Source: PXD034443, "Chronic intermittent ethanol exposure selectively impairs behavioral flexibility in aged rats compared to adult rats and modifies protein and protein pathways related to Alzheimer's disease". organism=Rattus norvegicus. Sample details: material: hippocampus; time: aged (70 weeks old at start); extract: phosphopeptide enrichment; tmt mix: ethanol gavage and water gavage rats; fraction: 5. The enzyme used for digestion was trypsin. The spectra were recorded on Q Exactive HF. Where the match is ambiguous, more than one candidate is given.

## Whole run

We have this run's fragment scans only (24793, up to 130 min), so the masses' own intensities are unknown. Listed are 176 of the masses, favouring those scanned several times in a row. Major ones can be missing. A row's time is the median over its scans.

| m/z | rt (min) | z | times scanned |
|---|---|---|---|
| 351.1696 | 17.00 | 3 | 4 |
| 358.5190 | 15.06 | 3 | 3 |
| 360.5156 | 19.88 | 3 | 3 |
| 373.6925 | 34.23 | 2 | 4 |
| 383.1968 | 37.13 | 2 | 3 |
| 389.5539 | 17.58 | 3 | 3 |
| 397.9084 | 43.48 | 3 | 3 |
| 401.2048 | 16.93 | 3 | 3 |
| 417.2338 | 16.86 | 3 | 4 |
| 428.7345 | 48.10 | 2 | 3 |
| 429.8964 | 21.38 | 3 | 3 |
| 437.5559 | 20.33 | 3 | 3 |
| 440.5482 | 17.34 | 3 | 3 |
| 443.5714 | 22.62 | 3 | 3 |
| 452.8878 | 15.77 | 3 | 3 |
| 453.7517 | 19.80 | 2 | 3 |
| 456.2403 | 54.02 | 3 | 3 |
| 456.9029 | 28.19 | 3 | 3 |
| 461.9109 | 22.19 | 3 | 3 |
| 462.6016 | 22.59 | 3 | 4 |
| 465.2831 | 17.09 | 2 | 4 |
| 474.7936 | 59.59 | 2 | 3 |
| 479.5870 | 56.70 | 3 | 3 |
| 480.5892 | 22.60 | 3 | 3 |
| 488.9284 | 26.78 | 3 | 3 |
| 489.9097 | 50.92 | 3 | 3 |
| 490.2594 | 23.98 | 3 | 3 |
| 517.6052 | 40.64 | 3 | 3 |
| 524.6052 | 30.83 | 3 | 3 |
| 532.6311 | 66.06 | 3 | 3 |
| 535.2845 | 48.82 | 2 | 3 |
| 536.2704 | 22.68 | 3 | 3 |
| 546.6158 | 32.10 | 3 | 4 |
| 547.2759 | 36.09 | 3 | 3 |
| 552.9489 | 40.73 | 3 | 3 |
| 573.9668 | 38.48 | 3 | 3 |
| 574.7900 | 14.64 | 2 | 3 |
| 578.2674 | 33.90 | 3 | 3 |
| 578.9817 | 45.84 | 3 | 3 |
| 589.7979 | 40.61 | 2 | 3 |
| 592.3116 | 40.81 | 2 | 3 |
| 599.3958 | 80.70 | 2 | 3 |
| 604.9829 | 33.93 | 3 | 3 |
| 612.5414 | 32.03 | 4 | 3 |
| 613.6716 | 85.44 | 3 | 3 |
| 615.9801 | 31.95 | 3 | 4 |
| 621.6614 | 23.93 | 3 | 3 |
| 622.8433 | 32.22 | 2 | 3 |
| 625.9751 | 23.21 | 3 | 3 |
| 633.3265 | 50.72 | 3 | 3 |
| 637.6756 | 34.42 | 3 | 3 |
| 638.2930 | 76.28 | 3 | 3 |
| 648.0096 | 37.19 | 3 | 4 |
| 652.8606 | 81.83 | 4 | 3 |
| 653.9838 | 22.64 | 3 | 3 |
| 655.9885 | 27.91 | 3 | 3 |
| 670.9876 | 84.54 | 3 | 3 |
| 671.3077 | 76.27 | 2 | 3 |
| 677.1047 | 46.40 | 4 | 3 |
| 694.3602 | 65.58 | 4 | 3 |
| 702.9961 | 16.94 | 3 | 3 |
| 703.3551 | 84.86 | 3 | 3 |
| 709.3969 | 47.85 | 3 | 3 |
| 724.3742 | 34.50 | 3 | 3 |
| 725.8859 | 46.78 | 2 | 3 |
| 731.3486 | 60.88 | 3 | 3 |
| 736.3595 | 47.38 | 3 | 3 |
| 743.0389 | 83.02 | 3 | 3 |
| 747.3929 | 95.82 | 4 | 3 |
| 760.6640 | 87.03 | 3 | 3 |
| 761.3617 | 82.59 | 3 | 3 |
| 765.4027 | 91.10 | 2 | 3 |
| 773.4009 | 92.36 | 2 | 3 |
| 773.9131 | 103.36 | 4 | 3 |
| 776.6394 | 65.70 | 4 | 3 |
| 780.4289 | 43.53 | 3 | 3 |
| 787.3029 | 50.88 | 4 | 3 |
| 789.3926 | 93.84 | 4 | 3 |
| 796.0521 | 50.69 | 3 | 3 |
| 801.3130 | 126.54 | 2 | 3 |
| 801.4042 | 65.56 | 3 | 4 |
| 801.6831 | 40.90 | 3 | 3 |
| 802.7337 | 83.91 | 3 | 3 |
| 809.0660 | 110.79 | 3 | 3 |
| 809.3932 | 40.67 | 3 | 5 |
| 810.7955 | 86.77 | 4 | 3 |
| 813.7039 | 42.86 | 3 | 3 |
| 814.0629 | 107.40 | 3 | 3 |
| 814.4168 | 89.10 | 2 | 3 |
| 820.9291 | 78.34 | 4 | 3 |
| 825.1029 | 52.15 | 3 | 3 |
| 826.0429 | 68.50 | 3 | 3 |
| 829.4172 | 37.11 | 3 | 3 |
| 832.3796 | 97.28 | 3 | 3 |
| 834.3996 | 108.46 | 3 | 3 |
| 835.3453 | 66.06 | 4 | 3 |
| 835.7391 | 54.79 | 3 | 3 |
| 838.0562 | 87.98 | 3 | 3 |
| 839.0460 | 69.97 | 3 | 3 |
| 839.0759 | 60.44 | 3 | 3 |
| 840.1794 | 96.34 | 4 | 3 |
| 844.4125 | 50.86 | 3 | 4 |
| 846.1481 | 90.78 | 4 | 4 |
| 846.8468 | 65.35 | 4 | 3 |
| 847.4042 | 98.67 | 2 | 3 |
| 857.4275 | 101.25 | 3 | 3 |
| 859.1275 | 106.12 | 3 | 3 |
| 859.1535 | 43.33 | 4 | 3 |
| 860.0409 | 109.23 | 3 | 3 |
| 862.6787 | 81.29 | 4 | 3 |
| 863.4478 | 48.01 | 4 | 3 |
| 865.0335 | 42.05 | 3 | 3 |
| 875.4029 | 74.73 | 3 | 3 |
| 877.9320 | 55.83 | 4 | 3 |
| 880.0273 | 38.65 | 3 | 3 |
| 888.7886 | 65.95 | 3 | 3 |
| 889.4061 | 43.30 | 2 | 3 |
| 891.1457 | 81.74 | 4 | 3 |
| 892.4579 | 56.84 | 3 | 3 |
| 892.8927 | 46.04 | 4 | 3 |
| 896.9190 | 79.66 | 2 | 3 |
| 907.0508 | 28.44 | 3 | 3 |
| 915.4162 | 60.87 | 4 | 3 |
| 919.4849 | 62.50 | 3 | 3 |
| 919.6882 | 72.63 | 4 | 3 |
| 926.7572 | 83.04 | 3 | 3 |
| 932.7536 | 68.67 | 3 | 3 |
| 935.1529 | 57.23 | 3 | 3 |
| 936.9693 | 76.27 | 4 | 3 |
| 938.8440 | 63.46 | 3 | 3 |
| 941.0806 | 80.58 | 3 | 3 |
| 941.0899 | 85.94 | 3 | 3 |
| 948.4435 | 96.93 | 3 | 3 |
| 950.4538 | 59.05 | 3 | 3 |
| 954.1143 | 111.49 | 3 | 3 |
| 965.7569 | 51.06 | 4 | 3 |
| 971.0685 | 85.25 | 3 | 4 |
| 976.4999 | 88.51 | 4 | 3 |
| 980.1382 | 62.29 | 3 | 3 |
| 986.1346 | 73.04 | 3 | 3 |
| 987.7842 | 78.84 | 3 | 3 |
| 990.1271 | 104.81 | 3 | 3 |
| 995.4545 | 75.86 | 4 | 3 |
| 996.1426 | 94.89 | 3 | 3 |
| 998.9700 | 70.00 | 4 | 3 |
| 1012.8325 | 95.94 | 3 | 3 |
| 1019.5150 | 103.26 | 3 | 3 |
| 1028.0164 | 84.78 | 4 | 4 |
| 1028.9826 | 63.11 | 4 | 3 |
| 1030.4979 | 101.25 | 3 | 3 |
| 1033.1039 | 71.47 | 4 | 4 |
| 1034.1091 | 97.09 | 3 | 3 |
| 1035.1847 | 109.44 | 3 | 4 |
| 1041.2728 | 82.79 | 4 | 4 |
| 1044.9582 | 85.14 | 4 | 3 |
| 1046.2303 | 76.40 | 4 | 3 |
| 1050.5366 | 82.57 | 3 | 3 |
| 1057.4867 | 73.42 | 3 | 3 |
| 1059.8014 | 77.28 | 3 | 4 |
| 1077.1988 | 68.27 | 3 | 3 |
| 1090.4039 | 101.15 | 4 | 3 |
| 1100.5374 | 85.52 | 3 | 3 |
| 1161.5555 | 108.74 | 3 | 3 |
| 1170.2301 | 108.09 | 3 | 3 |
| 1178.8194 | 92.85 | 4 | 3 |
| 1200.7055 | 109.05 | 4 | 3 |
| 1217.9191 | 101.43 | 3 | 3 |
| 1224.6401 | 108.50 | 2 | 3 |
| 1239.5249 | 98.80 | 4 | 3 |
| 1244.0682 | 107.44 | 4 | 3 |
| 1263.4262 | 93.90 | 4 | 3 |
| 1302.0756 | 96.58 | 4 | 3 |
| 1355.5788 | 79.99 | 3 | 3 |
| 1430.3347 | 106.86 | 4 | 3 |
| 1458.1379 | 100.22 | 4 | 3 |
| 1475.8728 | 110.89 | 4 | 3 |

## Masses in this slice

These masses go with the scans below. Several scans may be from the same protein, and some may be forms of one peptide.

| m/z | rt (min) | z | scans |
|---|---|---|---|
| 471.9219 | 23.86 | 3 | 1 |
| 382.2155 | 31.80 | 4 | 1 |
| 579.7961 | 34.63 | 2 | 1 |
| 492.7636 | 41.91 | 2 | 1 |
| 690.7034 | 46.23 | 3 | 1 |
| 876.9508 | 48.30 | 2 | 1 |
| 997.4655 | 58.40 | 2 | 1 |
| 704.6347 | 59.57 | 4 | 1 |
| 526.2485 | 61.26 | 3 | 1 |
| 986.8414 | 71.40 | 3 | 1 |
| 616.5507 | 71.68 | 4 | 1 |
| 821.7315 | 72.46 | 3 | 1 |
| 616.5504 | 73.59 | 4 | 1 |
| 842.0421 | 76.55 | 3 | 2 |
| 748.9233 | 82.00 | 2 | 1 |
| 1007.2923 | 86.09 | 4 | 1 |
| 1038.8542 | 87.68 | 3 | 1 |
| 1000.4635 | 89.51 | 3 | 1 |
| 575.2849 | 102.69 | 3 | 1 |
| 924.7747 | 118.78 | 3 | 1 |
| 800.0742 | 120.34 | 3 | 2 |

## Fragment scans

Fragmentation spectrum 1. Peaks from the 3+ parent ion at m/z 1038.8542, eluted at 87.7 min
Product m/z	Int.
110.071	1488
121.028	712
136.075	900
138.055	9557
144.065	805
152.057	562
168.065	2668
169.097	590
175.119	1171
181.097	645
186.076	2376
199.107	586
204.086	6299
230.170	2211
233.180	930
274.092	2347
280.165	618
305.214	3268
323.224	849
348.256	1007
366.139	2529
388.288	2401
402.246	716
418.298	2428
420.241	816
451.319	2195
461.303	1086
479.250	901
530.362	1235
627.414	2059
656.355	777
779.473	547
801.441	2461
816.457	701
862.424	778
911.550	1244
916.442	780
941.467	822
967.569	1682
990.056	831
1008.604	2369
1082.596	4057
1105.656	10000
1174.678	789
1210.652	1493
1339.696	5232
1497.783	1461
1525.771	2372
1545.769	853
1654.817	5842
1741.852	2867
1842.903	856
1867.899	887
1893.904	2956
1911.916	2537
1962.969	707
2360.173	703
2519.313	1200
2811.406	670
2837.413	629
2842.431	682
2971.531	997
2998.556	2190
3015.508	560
Proposed peptide: [+304.2071]-DK[+304.2071]DDQEWESTS[+79.9663]PPK[+304.2071]PTVY (confident, 98%)
From: Death-associated protein 1 (Dap, Q9QX67)
Fragment matches:
- Y immonium, 136.075
- cleaved tag, 305.214
- b1+, 420.241
- y4+, 479.250
- int(PPK[+304.2071]), 627.414
- b9-H2O++, 862.424
- y5+, 911.550
- b3+, 967.569
- y6+, 1008.604
- b4+, 1082.596
- y7+, 1105.656
- y8-H3PO4+, 1174.678
- b5+, 1210.652
- b6+, 1339.696
- a7+, 1497.783
- b7+, 1525.771
- b8+, 1654.817
- b9+, 1741.852
- b10+, 1842.903
- b11-H3PO4+, 1911.916

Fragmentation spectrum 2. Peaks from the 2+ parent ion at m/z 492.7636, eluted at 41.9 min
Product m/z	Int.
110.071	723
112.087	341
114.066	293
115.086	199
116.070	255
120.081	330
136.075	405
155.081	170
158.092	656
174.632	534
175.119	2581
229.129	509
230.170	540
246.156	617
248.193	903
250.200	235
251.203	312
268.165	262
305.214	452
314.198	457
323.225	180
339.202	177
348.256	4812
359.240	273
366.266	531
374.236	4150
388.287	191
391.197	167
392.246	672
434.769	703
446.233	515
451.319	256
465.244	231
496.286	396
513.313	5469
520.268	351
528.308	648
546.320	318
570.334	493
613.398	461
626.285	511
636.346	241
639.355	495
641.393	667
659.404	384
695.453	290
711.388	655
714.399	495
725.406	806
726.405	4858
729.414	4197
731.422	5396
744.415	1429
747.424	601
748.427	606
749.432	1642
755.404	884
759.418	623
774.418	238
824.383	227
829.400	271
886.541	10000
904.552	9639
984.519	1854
Proposed peptide: unassigned

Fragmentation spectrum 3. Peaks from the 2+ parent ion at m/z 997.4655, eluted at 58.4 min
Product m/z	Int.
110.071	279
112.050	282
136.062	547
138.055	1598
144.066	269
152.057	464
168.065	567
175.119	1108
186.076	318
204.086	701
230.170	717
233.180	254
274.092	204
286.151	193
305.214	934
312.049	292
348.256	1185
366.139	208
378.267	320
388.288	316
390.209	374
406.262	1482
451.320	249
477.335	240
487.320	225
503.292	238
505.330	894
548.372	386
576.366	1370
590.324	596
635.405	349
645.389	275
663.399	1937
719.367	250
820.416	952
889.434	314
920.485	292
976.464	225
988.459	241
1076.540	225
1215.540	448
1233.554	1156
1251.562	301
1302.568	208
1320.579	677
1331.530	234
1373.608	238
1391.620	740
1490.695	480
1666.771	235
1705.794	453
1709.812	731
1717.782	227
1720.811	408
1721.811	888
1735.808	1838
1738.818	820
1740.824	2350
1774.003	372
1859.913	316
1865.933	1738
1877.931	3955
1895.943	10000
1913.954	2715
Proposed peptide: [+304.2071]-TVASPC[+57.0215]SS[+79.9663]TESLSQR (leaning, 75%) / [+304.2071]-TVASPC[+57.0215]S[+79.9663]STESLSQR (doubtful, 20%)
The peaks do not settle the modification site.
From: Zinc finger and BTB domain-containing protein 18 (Zbtb18, Q9JKY3)
Fragment matches (best match):
- y1+, 175.119
- y2-NH3+, 286.151
- cleaved tag, 305.214
- a1+, 378.267
- y3+, 390.209
- b1+, 406.262
- a2+, 477.335
- b2-H2O+, 487.320
- y4+, 503.292
- b2+, 505.330
- a3+, 548.372
- b3+, 576.366
- y5+, 590.324
- a4+, 635.405
- b4-H2O+, 645.389
- b4+, 663.399
- y6+, 719.367
- y7+, 820.416
- y8-H3PO4+, 889.434
- b6+, 920.485
- y9-H3PO4+, 976.464
- precursor-H2O++, 988.459
- b8-H3PO4+, 1076.540
- y11-H3PO4+, 1233.554
- y12-H3PO4+, 1320.579
- y11+, 1331.530
- y13-H3PO4+, 1391.620
- y14-H3PO4+, 1490.695

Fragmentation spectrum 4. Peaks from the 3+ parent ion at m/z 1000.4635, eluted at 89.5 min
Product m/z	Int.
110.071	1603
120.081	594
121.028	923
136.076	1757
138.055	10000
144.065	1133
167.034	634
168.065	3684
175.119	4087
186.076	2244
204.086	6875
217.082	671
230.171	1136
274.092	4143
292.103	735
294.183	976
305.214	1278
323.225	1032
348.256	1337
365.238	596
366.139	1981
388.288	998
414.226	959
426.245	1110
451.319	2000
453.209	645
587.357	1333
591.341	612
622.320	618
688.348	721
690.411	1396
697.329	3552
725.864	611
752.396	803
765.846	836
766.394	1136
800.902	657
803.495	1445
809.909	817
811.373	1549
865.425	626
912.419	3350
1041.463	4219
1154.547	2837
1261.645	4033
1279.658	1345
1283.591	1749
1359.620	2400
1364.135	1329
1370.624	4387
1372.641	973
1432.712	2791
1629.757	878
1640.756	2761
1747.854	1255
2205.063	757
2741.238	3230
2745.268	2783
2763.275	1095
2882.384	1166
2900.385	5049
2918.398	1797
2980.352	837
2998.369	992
Proposed peptide: [+304.2071]-RGS[+79.9663]GLSSGGTDGGGVSELETNPFYDR (leaning, 65%) / [+304.2071]-RGSGLS[+79.9663]SGGTDGGGVSELETNPFYDR (doubtful, 20%) / [+304.2071]-RGSGLSS[+79.9663]GGTDGGGVSELETNPFYDR (doubtful, 10%)
The peaks do not settle the modification site.
From: ATP synthase mitochondrial F1 complex assembly factor 1 (Predicted), isoform CRA_a (Atpaf1, A6JZ48)
Fragment matches (best match):
- F immonium, 120.081
- Y immonium, 136.076
- y1+, 175.119
- int(TD), 217.082
- b3-H3PO4++, 294.183
- cleaved tag, 305.214
- y3+, 453.209
- b3-H3PO4+, 587.357
- b13-H3PO4++, 688.348
- y5+, 697.329
- b14++, 765.846
- b15-H3PO4++, 766.394
- b16-H3PO4++, 809.909
- y6+, 811.373
- y7+, 912.419
- y8+, 1041.463
- y9+, 1154.547
- b11-H3PO4+, 1261.645
- y10+, 1283.591
- b11+, 1359.620
- b25-H3PO4++, 1364.135
- y11+, 1370.624
- b14-H3PO4+, 1432.712
- b15+, 1629.757
- y15+, 1640.756
- b17-H3PO4+, 1747.854
- b21-H3PO4+, 2205.063

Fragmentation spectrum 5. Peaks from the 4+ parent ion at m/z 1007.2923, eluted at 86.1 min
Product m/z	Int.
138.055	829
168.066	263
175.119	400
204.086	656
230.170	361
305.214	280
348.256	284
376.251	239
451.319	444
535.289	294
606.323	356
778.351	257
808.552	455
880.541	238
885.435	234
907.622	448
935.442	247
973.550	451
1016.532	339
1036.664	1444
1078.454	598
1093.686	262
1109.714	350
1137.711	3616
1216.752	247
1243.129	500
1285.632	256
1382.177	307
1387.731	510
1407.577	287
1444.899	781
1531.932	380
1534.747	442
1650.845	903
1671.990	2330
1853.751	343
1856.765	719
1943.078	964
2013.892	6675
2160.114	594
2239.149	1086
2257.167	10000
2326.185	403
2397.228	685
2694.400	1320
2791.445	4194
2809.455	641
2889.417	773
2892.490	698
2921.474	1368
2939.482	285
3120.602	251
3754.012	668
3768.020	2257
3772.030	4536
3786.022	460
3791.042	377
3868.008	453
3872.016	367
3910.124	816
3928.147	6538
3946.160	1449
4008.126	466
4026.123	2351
Proposed peptide: [+304.2071]-AK[+304.2071]VETPPLSAS[+79.9663]PPQQRPPGPGTGDSAQTLPSLR (fairly confident, 90%)
From: TSC22 domain family protein 4 (Tsc22d4, Q3B8N7)
Fragment matches:
- y1+, 175.119
- cleaved tag, 305.214
- a1+, 348.256
- b1+, 376.251
- y10-H2O++, 535.289
- b2+, 808.552
- b3+, 907.622
- b4+, 1036.664
- a5+, 1109.714
- b5+, 1137.711
- b6-H2O+, 1216.752
- y13-NH3+, 1285.632
- b8+, 1444.899
- b9+, 1531.932
- y17+, 1650.845
- b11-H3PO4+, 1671.990
- y21+, 2160.114
- y22-H2O+, 2239.149
- y22+, 2257.167
- y23-H3PO4+, 2326.185
- y24-H3PO4+, 2397.228
- y27-H3PO4+, 2694.400
- y28-H3PO4+, 2791.445
- y28+, 2889.417
- y29-H3PO4+, 2892.490
- y31-H3PO4+, 3120.602
- b32-H3PO4+, 3754.012
- precursor+, 4026.123

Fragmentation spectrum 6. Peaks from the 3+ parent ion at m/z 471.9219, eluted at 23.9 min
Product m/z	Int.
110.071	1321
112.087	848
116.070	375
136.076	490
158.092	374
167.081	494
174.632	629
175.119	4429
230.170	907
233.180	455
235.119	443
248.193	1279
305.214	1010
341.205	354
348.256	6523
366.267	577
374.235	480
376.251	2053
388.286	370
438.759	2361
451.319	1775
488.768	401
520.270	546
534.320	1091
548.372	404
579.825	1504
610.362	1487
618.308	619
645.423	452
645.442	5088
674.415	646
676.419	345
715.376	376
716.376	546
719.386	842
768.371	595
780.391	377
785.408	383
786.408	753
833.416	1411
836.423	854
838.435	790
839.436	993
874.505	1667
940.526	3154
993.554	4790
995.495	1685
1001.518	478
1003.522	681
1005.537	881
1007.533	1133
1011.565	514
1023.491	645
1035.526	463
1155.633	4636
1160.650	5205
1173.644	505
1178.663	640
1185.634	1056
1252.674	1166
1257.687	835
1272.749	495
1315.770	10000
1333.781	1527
Proposed peptide: no confident match

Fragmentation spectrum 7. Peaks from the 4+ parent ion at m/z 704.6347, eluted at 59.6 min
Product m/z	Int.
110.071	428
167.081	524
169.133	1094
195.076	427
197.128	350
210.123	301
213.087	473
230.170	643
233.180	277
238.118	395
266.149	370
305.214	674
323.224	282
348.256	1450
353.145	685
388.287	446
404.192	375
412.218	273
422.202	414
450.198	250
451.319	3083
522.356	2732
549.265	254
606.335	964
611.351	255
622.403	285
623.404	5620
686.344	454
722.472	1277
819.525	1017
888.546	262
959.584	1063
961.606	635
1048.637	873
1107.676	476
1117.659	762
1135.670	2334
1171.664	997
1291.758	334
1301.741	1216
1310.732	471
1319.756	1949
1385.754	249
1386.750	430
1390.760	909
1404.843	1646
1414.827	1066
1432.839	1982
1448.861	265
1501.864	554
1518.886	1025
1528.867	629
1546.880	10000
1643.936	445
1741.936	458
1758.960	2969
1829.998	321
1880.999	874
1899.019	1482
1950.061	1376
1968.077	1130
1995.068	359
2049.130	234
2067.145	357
Proposed peptide: [+304.2071]-K[+304.2071]SHSSPSLNPDAS[+79.9663]PVTAK[+304.2071] (confident, 99%)
From: Pleckstrin and Sec7 domain containing 3 (Psd3, A0A8I5Y8H6)
Fragment matches:
- H immonium, 110.071
- int(PV-CO), 169.133
- int(PV), 197.128
- int(PD), 213.087
- cleaved tag, 305.214
- int(PSLN), 412.218
- y1+, 451.319
- y2+, 522.356
- y3+, 623.404
- y4+, 722.472
- y5+, 819.525
- y6-H3PO4+, 888.546
- y7-H3PO4+, 959.584
- b3+, 961.606
- b4+, 1048.637
- a5+, 1107.676
- b5-H2O+, 1117.659
- b5+, 1135.670
- y9-H3PO4+, 1171.664
- a7+, 1291.758
- b7-H2O+, 1301.741
- b7+, 1319.756
- a8+, 1404.843
- b8-H2O+, 1414.827
- b8+, 1432.839
- a9+, 1518.886
- b9-H2O+, 1528.867
- b9+, 1546.880
- b10+, 1643.936
- b11-NH3+, 1741.936
- b11+, 1758.960
- b12+, 1829.998
- b13-H3PO4+, 1899.019

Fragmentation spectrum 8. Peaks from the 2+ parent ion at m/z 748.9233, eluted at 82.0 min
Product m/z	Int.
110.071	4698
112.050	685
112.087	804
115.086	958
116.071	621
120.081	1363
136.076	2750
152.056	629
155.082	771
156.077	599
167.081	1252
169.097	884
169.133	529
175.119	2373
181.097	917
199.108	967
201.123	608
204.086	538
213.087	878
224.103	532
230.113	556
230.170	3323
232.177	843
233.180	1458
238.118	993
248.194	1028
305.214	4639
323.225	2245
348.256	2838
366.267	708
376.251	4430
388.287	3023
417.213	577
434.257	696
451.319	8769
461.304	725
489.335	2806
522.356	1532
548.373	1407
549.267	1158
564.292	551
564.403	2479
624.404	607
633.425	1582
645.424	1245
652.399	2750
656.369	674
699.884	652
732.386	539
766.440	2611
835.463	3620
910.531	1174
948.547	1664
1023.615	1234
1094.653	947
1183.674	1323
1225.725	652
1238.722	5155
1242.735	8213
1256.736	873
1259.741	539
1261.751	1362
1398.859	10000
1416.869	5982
Proposed peptide: [+304.2071]-ALYNS[+79.9663]IK[+304.2071] (confident, 99%)
From: Pleckstrin and Sec7 domain containing 3 (Psd3, A0A8I5Y8H6)
Fragment matches:
- Y immonium, 136.076
- cleaved tag, 305.214
- a1+, 348.256
- b1+, 376.251
- y1+, 451.319
- b2+, 489.335
- y2+, 564.403
- a3+, 624.404
- y3-H3PO4+, 633.425
- b3+, 652.399
- b4+, 766.440
- b5-H3PO4+, 835.463
- y5-H3PO4+, 910.531
- b6-H3PO4+, 948.547
- y6-H3PO4+, 1023.615

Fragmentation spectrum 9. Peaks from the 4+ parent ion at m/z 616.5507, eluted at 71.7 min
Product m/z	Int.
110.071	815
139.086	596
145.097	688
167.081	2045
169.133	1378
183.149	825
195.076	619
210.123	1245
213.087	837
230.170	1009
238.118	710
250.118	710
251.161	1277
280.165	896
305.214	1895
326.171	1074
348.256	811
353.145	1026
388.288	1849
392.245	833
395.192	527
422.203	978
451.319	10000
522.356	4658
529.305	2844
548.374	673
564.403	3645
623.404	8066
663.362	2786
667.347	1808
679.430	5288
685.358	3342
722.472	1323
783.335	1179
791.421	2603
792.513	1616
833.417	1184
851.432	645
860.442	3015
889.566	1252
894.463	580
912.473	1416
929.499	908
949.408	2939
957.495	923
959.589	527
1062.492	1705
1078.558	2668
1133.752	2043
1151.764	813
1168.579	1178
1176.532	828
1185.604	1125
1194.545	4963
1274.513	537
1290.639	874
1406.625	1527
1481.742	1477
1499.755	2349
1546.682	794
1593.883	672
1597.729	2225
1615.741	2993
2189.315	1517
Compared with scan 7, this peptide measures about 352.34 Da lighter. The peaks in common include scan 7's y1+, y2+, y3+ and y4+. Moved by the same mass: scan 7's b5+ to 783.335 (b4+ here), b9+ to 1194.545 (b8+ here), b11+ to 1406.625 (b10+ here).
Proposed peptide: [+304.2071]-SHSS[+79.9663]PSLNPDAS[+79.9663]PVTAK[+304.2071] (tentative, 55%) / [+304.2071]-SHS[+79.9663]SPSLNPDAS[+79.9663]PVTAK[+304.2071] (doubtful, 20%) / [+304.2071]-SHSS[+79.9663]PS[+79.9663]LNPDASPVTAK[+304.2071] (doubtful, 15%) / [+304.2071]-SHS[+79.9663]SPS[+79.9663]LNPDASPVTAK[+304.2071] (doubtful, 5%)
The peaks do not settle the modification site.
From: Pleckstrin and Sec7 domain containing 3 (Psd3, A0A8I5Y8H6)
Fragment matches (best match):
- H immonium, 110.071
- cleaved tag, 305.214
- b1+, 392.245
- y1+, 451.319
- y2+, 522.356
- b2+, 529.305
- y3+, 623.404
- b4-H3PO4+, 685.358
- y4+, 722.472
- b4+, 783.335
- b6-H2O+, 949.408
- y7-H3PO4+, 959.589
- b7-H2O+, 1062.492
- b8-H2O+, 1176.532
- b8+, 1194.545
- b10+, 1406.625
- b12-H3PO4+, 1546.682

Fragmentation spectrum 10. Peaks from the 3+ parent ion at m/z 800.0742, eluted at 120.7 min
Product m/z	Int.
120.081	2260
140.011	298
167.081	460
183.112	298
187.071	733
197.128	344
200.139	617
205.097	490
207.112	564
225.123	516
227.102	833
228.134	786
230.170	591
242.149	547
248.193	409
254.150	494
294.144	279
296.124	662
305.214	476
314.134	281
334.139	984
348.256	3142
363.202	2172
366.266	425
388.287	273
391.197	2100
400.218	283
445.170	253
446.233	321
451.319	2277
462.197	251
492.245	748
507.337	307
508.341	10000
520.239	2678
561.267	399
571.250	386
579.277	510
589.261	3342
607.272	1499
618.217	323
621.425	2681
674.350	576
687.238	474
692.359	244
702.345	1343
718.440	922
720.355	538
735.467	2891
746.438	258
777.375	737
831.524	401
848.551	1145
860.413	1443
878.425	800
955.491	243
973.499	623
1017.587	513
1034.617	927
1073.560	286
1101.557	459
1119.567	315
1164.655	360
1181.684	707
Proposed peptide: not identified

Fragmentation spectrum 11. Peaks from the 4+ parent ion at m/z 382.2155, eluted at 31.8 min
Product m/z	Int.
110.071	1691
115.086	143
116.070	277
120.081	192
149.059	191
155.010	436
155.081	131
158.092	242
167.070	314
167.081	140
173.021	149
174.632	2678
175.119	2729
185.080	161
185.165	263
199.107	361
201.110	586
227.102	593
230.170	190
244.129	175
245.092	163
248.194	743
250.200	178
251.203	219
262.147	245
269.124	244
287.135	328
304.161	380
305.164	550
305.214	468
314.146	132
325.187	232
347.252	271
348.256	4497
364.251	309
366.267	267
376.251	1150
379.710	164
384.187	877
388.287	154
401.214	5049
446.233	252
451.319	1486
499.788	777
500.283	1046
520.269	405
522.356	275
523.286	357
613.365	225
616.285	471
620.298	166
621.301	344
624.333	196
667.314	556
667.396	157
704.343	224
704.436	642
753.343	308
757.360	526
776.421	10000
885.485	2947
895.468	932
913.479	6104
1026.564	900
Proposed peptide: [+304.2071]-AREDHLVPER (confident, 99%)
From: Inter-alpha-trypsin inhibitor heavy chain H3 (Itih3, Q63416)
Fragment matches:
- H immonium, 110.071
- y1-NH3+, 158.092
- y1+, 175.119
- int(PE-CO), 199.107
- y3++, 201.110
- int(PE), 227.102
- y2-NH3+, 287.135
- y2+, 304.161
- b5+++, 305.164
- cleaved tag, 305.214
- a1+, 348.256
- b1+, 376.251
- b4-H2O++, 379.710
- y3-NH3+, 384.187
- y3+, 401.214
- y4+, 500.283
- y5+, 613.365
- b4+, 776.421
- a5+, 885.485
- b5-H2O+, 895.468
- b5+, 913.479
- b6+, 1026.564

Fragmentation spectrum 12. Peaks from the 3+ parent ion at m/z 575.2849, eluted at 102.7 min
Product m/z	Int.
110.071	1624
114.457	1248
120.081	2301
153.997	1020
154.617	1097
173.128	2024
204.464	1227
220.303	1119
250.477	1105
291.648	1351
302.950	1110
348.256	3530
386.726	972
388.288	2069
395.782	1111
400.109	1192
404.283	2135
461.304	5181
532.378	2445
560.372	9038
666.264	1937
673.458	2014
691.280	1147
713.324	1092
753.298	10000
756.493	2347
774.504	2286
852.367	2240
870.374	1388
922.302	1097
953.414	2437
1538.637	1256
Proposed peptide: [+304.2071]-VGVLTVSDS[+79.9663]C[+57.0215]FR (fairly confident, 95%) / [+304.2071]-VGVLTVS[+79.9663]DSC[+57.0215]FR (doubtful, 5%)
The peaks do not settle the modification site.
From: Gephyrin (Gphn, Q03555)
Fragment matches (best match):
- F immonium, 120.081
- b1+, 404.283
- b2+, 461.304
- a3+, 532.378
- b3+, 560.372
- y5-H3PO4+, 666.264
- b4+, 673.458
- y6-H3PO4+, 753.298
- b5-H2O+, 756.493
- b5+, 774.504
- y7-H3PO4+, 852.367
- y8-H3PO4+, 953.414

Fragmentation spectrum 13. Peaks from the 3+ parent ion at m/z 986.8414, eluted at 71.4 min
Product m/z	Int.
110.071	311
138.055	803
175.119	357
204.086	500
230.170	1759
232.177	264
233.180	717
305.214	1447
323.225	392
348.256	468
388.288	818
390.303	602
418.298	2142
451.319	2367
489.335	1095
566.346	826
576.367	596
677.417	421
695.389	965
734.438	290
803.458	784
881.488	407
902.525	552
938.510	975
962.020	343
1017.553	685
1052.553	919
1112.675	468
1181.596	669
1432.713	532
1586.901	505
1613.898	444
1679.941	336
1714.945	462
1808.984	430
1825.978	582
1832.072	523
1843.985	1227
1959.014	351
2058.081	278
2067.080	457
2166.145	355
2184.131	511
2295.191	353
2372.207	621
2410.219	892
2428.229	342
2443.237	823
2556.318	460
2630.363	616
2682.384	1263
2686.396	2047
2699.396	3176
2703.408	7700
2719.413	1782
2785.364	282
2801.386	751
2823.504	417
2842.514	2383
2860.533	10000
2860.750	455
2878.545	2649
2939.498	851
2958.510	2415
Proposed peptide: [+304.2071]-LASTGS[+79.9663]VDETK[+304.2071]ENGSVEDK[+304.2071] (confident, 99%)
From: BTB/POZ domain-containing protein 8 (Btbd8, D4A0X3)
Fragment matches:
- cleaved tag, 305.214
- a1+, 390.303
- b1+, 418.298
- y1+, 451.319
- b2+, 489.335
- y2+, 566.346
- b3+, 576.367
- b4+, 677.417
- y3+, 695.389
- b5+, 734.438
- b6-H3PO4+, 803.458
- y5+, 881.488
- b7-H3PO4+, 902.525
- y6+, 938.510
- b13-H3PO4++, 962.020
- b8-H3PO4+, 1017.553
- y7+, 1052.553
- y8+, 1181.596
- y9+, 1613.898
- b11-H3PO4+, 1679.941
- y10+, 1714.945
- b12-H3PO4+, 1808.984
- y11-H2O+, 1825.978
- y11+, 1843.985
- y12+, 1959.014
- y13+, 2058.081
- b15-H3PO4+, 2067.080
- b16-H3PO4+, 2166.145
- y15-H3PO4+, 2184.131
- b17-H3PO4+, 2295.191
- y17-H3PO4+, 2372.207
- b18-H3PO4+, 2410.219
- y18-H3PO4+, 2443.237
- precursor+, 2958.510

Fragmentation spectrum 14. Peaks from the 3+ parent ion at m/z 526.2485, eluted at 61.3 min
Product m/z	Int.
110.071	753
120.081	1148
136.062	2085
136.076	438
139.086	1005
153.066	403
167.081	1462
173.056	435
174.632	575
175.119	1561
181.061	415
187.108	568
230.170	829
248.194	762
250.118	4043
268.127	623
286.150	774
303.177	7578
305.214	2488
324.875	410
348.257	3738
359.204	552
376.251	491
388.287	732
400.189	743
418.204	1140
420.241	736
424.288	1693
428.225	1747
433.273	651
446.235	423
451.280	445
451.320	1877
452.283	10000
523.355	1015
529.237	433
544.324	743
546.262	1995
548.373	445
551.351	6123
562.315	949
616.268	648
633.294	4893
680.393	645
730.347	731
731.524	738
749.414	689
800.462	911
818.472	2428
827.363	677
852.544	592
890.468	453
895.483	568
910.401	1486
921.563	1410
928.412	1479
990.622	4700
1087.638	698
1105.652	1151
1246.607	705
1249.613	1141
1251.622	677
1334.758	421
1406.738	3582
Proposed peptide: [+304.2071]-FVES[+79.9663]PSQDQR (confident, 99%)
From: E3 ubiquitin-protein ligase (Smurf1, A0A0G2K612)
Fragment matches:
- F immonium, 120.081
- y1+, 175.119
- y2-NH3+, 286.150
- y2+, 303.177
- cleaved tag, 305.214
- y3+, 418.204
- a1+, 424.288
- b1+, 452.283
- a2+, 523.355
- y4-NH3+, 529.237
- y4+, 546.262
- b2+, 551.351
- y5-NH3+, 616.268
- y5+, 633.294
- b3+, 680.393
- y6+, 730.347
- b4-H3PO4+, 749.414
- y8-H3PO4+, 928.412

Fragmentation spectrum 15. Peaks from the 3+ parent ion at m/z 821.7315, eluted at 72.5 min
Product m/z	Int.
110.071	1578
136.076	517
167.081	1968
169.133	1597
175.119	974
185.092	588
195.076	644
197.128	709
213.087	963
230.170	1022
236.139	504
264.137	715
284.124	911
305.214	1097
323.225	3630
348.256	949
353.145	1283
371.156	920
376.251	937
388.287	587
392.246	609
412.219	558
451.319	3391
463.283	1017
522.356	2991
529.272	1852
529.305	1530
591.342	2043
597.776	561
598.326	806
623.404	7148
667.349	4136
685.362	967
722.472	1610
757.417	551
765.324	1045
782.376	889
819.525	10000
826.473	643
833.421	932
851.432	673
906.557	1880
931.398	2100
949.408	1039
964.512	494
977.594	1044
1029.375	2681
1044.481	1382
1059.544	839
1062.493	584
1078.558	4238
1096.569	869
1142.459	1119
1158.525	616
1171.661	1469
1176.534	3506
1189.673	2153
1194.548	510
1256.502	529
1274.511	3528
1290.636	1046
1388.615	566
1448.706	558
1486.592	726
Against scan 7, the neutral mass is about 352.34 Da lighter. The peaks in common include scan 7's y1+, y2+, y3+, y4+ and y5+.
Proposed peptide: [+304.2071]-SHS[+79.9663]S[+79.9663]PSLNPDASPVTAK[+304.2071] (leaning, 80%) / [+304.2071]-SHSS[+79.9663]PS[+79.9663]LNPDASPVTAK[+304.2071] (doubtful, 10%) / [+304.2071]-SHS[+79.9663]SPS[+79.9663]LNPDASPVTAK[+304.2071] (doubtful, 5%)
The peaks do not settle the modification site.
From: Pleckstrin and Sec7 domain containing 3 (Psd3, A0A8I5Y8H6)
Fragment matches (best match):
- H immonium, 110.071
- int(PS-H2O), 167.081
- int(PV-CO), 169.133
- int(PS), 185.092
- int(PV), 197.128
- int(PD), 213.087
- int(PDA), 284.124
- cleaved tag, 305.214
- int(PDAS), 371.156
- b1+, 392.246
- int(PSLN), 412.219
- y1+, 451.319
- y2+, 522.356
- b2+, 529.305
- b3-H3PO4+, 598.326
- y3+, 623.404
- y4+, 722.472
- b4-H3PO4+, 765.324
- y5+, 819.525
- y6+, 906.557
- b6-H3PO4+, 949.408
- y7+, 977.594
- b6-H2O+, 1029.375
- b7-H3PO4+, 1062.493
- b7-H2O+, 1142.459
- y9-H2O+, 1171.661
- b8-H3PO4+, 1176.534
- y9+, 1189.673
- b8-H2O+, 1256.502
- b8+, 1274.511
- b10-H3PO4+, 1388.615
- b10+, 1486.592

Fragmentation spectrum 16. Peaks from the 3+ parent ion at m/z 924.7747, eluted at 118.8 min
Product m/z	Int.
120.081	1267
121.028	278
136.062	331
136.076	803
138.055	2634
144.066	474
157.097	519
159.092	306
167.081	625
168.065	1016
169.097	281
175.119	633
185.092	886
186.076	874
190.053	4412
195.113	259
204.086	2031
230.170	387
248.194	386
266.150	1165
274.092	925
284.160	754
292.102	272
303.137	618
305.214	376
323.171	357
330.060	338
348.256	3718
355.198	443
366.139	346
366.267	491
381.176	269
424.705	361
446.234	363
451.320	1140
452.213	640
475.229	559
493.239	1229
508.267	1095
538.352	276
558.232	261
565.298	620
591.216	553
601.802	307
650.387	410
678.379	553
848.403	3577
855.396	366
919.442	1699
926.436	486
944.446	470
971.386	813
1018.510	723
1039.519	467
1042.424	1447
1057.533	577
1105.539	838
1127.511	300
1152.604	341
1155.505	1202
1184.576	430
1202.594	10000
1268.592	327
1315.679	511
Proposed peptide: [+42.0106]-M[+15.9949]IPPAGST[+79.9663]PPGEALIPSVAPQDFWR (tentative, 60%) / [+42.0106]-M[+15.9949]IPPAGS[+79.9663]TPPGEALIPSVAPQDFWR (doubtful, 25%)
The peaks do not settle the modification site.
From: Proton-associated sugar transporter A (Slc45a1, Q8K4S3)
Fragment matches (best match):
- F immonium, 120.081
- int(PS-CO), 157.097
- W immonium, 159.092
- int(PS-H2O), 167.081
- int(PA), 169.097
- y1+, 175.119
- int(PS), 185.092
- b1+, 190.053
- int(PP), 195.113
- int(PPA), 266.150
- int(PSV), 284.160
- b2+, 303.137
- int(PPAG), 323.171
- int(PSVA), 355.198
- int(PPGE), 381.176
- y6++, 424.705
- int(PPGEA), 452.213
- y3+, 508.267
- int(PPGEAL), 565.298
- int(PPAGST[+79.9663]), 591.216
- y10++, 601.802
- y6+, 848.403
- y7+, 919.442
- y8+, 1018.510
- y9+, 1105.539
- y10-H2O+, 1184.576
- y10+, 1202.594
- y11+, 1315.679

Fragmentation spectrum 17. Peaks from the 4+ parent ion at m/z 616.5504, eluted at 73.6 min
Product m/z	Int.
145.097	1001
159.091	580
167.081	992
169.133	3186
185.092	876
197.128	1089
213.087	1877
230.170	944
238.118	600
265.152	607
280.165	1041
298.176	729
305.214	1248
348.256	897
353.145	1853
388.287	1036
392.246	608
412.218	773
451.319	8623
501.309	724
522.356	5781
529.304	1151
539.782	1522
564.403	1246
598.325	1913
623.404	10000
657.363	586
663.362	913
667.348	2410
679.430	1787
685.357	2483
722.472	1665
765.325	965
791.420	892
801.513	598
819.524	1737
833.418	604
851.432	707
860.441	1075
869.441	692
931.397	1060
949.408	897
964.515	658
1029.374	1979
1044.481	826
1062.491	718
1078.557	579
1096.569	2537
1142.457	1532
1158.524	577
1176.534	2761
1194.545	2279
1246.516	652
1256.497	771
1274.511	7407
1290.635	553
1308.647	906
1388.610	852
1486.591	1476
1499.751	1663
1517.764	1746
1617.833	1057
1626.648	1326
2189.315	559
Proposed peptide: [+304.2071]-SHSS[+79.9663]PSLNPDAS[+79.9663]PVTAK[+304.2071] (tentative, 40%) / [+304.2071]-SHS[+79.9663]SPSLNPDAS[+79.9663]PVTAK[+304.2071] (doubtful, 35%) / [+304.2071]-SHS[+79.9663]S[+79.9663]PSLNPDASPVTAK[+304.2071] (doubtful, 15%)
The peaks do not settle the modification site.
From: Pleckstrin and Sec7 domain containing 3 (Psd3, A0A8I5Y8H6)
Fragment matches (best match):
- int(PS-H2O), 167.081
- int(PV-CO), 169.133
- int(PS), 185.092
- int(PV), 197.128
- int(PD), 213.087
- int(PSL-H2O), 280.165
- int(PSL), 298.176
- cleaved tag, 305.214
- b1+, 392.246
- int(PSLN), 412.218
- y1+, 451.319
- a2+, 501.309
- y2+, 522.356
- b2+, 529.304
- b3-H2O+, 598.325
- y3+, 623.404
- b4-H3PO4+, 685.357
- y4+, 722.472
- b4-H2O+, 765.325
- y5-H2O+, 801.513
- y5+, 819.524
- b6-H3PO4+, 869.441
- b6-H2O+, 949.408
- b7-H2O+, 1062.491
- b8-H3PO4+, 1096.569
- b8-H2O+, 1176.534
- b8+, 1194.545
- b10-H3PO4+, 1308.647
- b10-H2O+, 1388.610
- b12-H2O+, 1626.648

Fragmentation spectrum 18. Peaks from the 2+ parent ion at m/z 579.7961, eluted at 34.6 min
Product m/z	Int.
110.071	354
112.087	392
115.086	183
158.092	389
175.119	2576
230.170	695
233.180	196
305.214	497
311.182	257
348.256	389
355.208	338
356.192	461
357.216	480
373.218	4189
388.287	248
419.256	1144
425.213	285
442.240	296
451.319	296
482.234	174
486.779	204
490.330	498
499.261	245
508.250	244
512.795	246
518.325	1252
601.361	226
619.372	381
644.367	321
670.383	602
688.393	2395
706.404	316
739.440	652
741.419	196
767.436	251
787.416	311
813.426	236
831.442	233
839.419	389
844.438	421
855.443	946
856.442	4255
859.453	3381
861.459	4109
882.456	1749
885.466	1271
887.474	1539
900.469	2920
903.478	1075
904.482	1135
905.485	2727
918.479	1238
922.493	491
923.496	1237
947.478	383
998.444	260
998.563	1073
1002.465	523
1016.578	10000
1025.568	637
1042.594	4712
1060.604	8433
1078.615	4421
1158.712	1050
Proposed peptide: [+304.2071]-NVTS[+79.9663]PTR (fairly confident, 95%)
From: BTB domain containing 10 (Btbd10, A0A8I6A2B2)
Fragment matches:
- R-NH3 immonium, 112.087
- y1-NH3+, 158.092
- y1+, 175.119
- cleaved tag, 305.214
- y3-H2O+, 355.208
- y3-NH3+, 356.192
- y3+, 373.218
- b1+, 419.256
- y4-H3PO4+, 442.240
- a2+, 490.330
- b2+, 518.325
- b3-H2O+, 601.361
- b3+, 619.372
- b4-H3PO4+, 688.393

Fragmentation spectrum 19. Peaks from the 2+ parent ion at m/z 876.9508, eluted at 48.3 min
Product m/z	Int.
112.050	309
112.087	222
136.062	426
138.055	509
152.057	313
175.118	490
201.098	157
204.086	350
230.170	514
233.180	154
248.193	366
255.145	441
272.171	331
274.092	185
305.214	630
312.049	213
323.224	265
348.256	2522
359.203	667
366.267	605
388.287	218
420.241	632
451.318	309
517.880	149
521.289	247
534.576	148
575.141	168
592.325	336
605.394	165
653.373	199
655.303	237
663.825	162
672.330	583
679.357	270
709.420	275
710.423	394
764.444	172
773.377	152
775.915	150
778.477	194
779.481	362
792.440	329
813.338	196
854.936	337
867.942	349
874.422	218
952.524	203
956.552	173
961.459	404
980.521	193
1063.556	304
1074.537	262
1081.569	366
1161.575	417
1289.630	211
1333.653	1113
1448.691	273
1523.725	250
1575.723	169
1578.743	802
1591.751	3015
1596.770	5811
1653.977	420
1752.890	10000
Proposed peptide: [+304.2071]-DTASLSTTPSESPR (confident, 99%)
From: Gephyrin (Gphn, Q03555)
Fragment matches:
- R-NH3 immonium, 112.087
- y1+, 175.118
- y2-NH3+, 255.145
- y2+, 272.171
- cleaved tag, 305.214
- y3+, 359.203
- b1+, 420.241
- b2+, 521.289
- b3+, 592.325
- y6-NH3+, 655.303
- y6+, 672.330
- b4+, 679.357
- a5+, 764.444
- y7+, 773.377
- b5+, 792.440
- precursor-H2O++, 867.942
- y8+, 874.422
- a7+, 952.524
- y9+, 961.459
- b7+, 980.521
- b8-H2O+, 1063.556
- y10+, 1074.537
- b8+, 1081.569
- y11+, 1161.575
- y13+, 1333.653
- precursor+, 1752.890

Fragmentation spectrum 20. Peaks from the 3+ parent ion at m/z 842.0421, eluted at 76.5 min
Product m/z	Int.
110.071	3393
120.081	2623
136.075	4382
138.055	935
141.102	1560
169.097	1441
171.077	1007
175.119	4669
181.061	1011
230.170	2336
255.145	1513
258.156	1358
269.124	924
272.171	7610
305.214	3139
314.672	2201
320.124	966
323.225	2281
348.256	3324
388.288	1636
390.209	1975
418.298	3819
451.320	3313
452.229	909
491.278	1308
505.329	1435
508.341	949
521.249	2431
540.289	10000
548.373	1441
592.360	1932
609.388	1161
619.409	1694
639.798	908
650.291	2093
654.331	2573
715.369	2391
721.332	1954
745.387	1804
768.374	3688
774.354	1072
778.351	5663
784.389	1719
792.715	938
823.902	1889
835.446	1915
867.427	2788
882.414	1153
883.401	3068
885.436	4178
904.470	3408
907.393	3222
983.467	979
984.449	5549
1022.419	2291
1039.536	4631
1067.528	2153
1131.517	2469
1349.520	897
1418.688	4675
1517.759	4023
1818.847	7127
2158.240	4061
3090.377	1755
Proposed peptide: [+304.2071]-LSSQDS[+79.9663]YNNFTN[+0.9840]NNPGNPR (fairly confident, 90%)
From: BCAS3 microtubule associated cell migration factor (Bcas3, A0A8I6A420)
Fragment matches:
- F immonium, 120.081
- Y immonium, 136.075
- y1+, 175.119
- y2-NH3+, 255.145
- int(NPG), 269.124
- y2+, 272.171
- cleaved tag, 305.214
- b1+, 418.298
- b2+, 505.329
- y5+, 540.289
- b3+, 592.360
- y6+, 654.331
- y7+, 768.374
- b5+, 835.446
- y8+, 883.401
- b6-H3PO4+, 904.470
- y9+, 984.449
- b7-H3PO4+, 1067.528
- y10+, 1131.517

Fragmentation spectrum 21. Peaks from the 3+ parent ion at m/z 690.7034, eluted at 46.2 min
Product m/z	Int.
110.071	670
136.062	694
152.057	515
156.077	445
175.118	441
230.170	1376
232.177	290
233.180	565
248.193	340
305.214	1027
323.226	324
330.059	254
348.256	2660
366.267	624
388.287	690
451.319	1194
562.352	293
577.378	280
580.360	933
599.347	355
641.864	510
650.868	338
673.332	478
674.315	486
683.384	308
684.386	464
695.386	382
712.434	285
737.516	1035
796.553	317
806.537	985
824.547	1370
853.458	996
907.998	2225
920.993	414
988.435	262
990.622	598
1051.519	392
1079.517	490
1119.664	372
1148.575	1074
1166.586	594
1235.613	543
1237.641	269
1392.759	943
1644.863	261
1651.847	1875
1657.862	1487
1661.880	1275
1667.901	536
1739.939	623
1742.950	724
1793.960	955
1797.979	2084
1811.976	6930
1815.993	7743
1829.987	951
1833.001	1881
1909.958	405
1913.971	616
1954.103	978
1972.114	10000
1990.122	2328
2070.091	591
Proposed peptide: [+304.2071]-K[+304.2071]SPS[+79.9663]EGTDEK[+304.2071] (leaning, 75%) / [+304.2071]-K[+304.2071]S[+79.9663]PSEGTDEK[+304.2071] (doubtful, 20%)
The peaks do not settle the modification site.
From: Pleckstrin and Sec7 domain containing 3 (Psd3, A0A8I5Y8H6)
Fragment matches (best match):
- cleaved tag, 305.214
- y1+, 451.319
- y2-H2O+, 562.352
- y2+, 580.360
- y3+, 695.386
- b1+, 737.516
- a2+, 796.553
- b2-H2O+, 806.537
- b2+, 824.547
- y5+, 853.458
- b4-H3PO4+, 990.622
- y7-H3PO4+, 1051.519
- b5-H3PO4+, 1119.664
- y8-H3PO4+, 1148.575
- y9-H3PO4+, 1235.613
- b8-H3PO4+, 1392.759
- precursor+, 2070.091

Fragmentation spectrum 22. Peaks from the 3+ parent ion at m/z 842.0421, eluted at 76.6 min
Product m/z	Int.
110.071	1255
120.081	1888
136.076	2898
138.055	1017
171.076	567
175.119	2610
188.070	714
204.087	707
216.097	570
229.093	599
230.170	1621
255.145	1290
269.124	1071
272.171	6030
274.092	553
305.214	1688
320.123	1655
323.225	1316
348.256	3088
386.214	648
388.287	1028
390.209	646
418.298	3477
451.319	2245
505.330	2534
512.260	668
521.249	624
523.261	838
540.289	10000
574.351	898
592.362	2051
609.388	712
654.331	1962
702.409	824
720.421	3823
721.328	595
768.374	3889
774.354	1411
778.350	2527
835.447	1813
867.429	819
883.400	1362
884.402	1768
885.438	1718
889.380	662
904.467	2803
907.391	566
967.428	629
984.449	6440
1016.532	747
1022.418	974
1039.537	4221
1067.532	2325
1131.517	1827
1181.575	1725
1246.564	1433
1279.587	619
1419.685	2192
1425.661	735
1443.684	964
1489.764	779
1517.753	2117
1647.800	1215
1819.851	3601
The same precursor as scan 20 and at about the same time. Shared peaks include that scan's y1+, y2+, y5+, y6+, y7+, y8+, y9+ and y10+.
Proposed peptide: [+304.2071]-LSSQDS[+79.9663]YNNFTN[+0.9840]NNPGNPR (fairly confident, 85%) / another sequence or form (doubtful, 15%)
From: BCAS3 microtubule associated cell migration factor (Bcas3, A0A8I6A420)
Fragment matches:
- F immonium, 120.081
- Y immonium, 136.076
- y1+, 175.119
- int(SQ), 216.097
- int(NN), 229.093
- y2-NH3+, 255.145
- int(NPG), 269.124
- y2+, 272.171
- cleaved tag, 305.214
- y3+, 386.214
- b1+, 418.298
- b2+, 505.330
- y5-NH3+, 523.261
- y5+, 540.289
- b3-H2O+, 574.351
- b3+, 592.362
- y6+, 654.331
- b4-H2O+, 702.409
- b4+, 720.421
- y7+, 768.374
- b5+, 835.447
- y8+, 883.400
- b6-H3PO4+, 904.467
- y9-NH3+, 967.428
- y9+, 984.449
- b7-H3PO4+, 1067.532
- y10+, 1131.517
- b8-H3PO4+, 1181.575

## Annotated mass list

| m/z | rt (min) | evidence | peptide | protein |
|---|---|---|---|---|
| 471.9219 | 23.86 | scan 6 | unlabelled | - |
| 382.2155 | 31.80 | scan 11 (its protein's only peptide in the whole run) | [+304.2071]-AREDHLVPER | Itih3 (rests on one peptide) |
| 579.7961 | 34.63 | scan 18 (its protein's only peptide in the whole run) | [+304.2071]-NVTS[+79.9663]PTR | Btbd10 (rests on one peptide) |
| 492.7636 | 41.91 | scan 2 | unlabelled | - |
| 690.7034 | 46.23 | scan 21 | [+304.2071]-K[+304.2071]SPS[+79.9663]EGTDEK[+304.2071] (site uncertain) | Psd3 |
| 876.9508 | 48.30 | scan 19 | [+304.2071]-DTASLSTTPSESPR | Gphn |
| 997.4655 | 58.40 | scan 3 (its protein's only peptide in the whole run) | [+304.2071]-TVASPC[+57.0215]SS[+79.9663]TESLSQR (site uncertain) | Zbtb18 (rests on one peptide) |
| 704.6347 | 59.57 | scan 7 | [+304.2071]-K[+304.2071]SHSSPSLNPDAS[+79.9663]PVTAK[+304.2071] | Psd3 |
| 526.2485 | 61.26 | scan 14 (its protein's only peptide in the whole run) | [+304.2071]-FVES[+79.9663]PSQDQR | Smurf1 (rests on one peptide) |
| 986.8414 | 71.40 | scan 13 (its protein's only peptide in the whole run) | [+304.2071]-LASTGS[+79.9663]VDETK[+304.2071]ENGSVEDK[+304.2071] | Btbd8 (rests on one peptide) |
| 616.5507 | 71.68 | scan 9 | [+304.2071]-SHSS[+79.9663]PSLNPDAS[+79.9663]PVTAK[+304.2071] (site uncertain) | Psd3 |
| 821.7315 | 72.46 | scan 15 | [+304.2071]-SHS[+79.9663]S[+79.9663]PSLNPDASPVTAK[+304.2071] (site uncertain) | Psd3 |
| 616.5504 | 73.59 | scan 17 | [+304.2071]-SHSS[+79.9663]PSLNPDAS[+79.9663]PVTAK[+304.2071] (site uncertain) | Psd3 |
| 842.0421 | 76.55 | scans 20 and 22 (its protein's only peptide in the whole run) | [+304.2071]-LSSQDS[+79.9663]YNNFTN[+0.9840]NNPGNPR | Bcas3 (rests on one peptide) |
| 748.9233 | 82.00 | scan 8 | [+304.2071]-ALYNS[+79.9663]IK[+304.2071] | Psd3 |
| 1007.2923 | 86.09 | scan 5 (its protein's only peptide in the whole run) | [+304.2071]-AK[+304.2071]VETPPLSAS[+79.9663]PPQQRPPGPGTGDSAQTLPSLR | Tsc22d4 (rests on one peptide) |
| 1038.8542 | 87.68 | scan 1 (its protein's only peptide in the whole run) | [+304.2071]-DK[+304.2071]DDQEWESTS[+79.9663]PPK[+304.2071]PTVY | Dap (rests on one peptide) |
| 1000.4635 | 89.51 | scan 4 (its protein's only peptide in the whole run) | [+304.2071]-RGS[+79.9663]GLSSGGTDGGGVSELETNPFYDR (site uncertain) | Atpaf1 (rests on one peptide) |
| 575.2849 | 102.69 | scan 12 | [+304.2071]-VGVLTVSDS[+79.9663]C[+57.0215]FR (site uncertain) | Gphn |
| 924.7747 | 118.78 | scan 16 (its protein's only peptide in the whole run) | [+42.0106]-M[+15.9949]IPPAGST[+79.9663]PPGEALIPSVAPQDFWR (site uncertain) | Slc45a1 (rests on one peptide) |
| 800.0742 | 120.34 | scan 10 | unlabelled | - |

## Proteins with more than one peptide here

- Scans 7, 8, 9, 15, 17 and 21: 4 peptides of Pleckstrin and Sec7 domain containing 3 (Psd3, A0A8I5Y8H6). These scans cover residues 974-980, 995-1004 and 1256-1273 of its 1296 residues.
- Scans 12 and 19: 2 peptides of Gephyrin (Gphn, Q03555). These scans cover residues 17-28 and 272-285 of its 768 residues.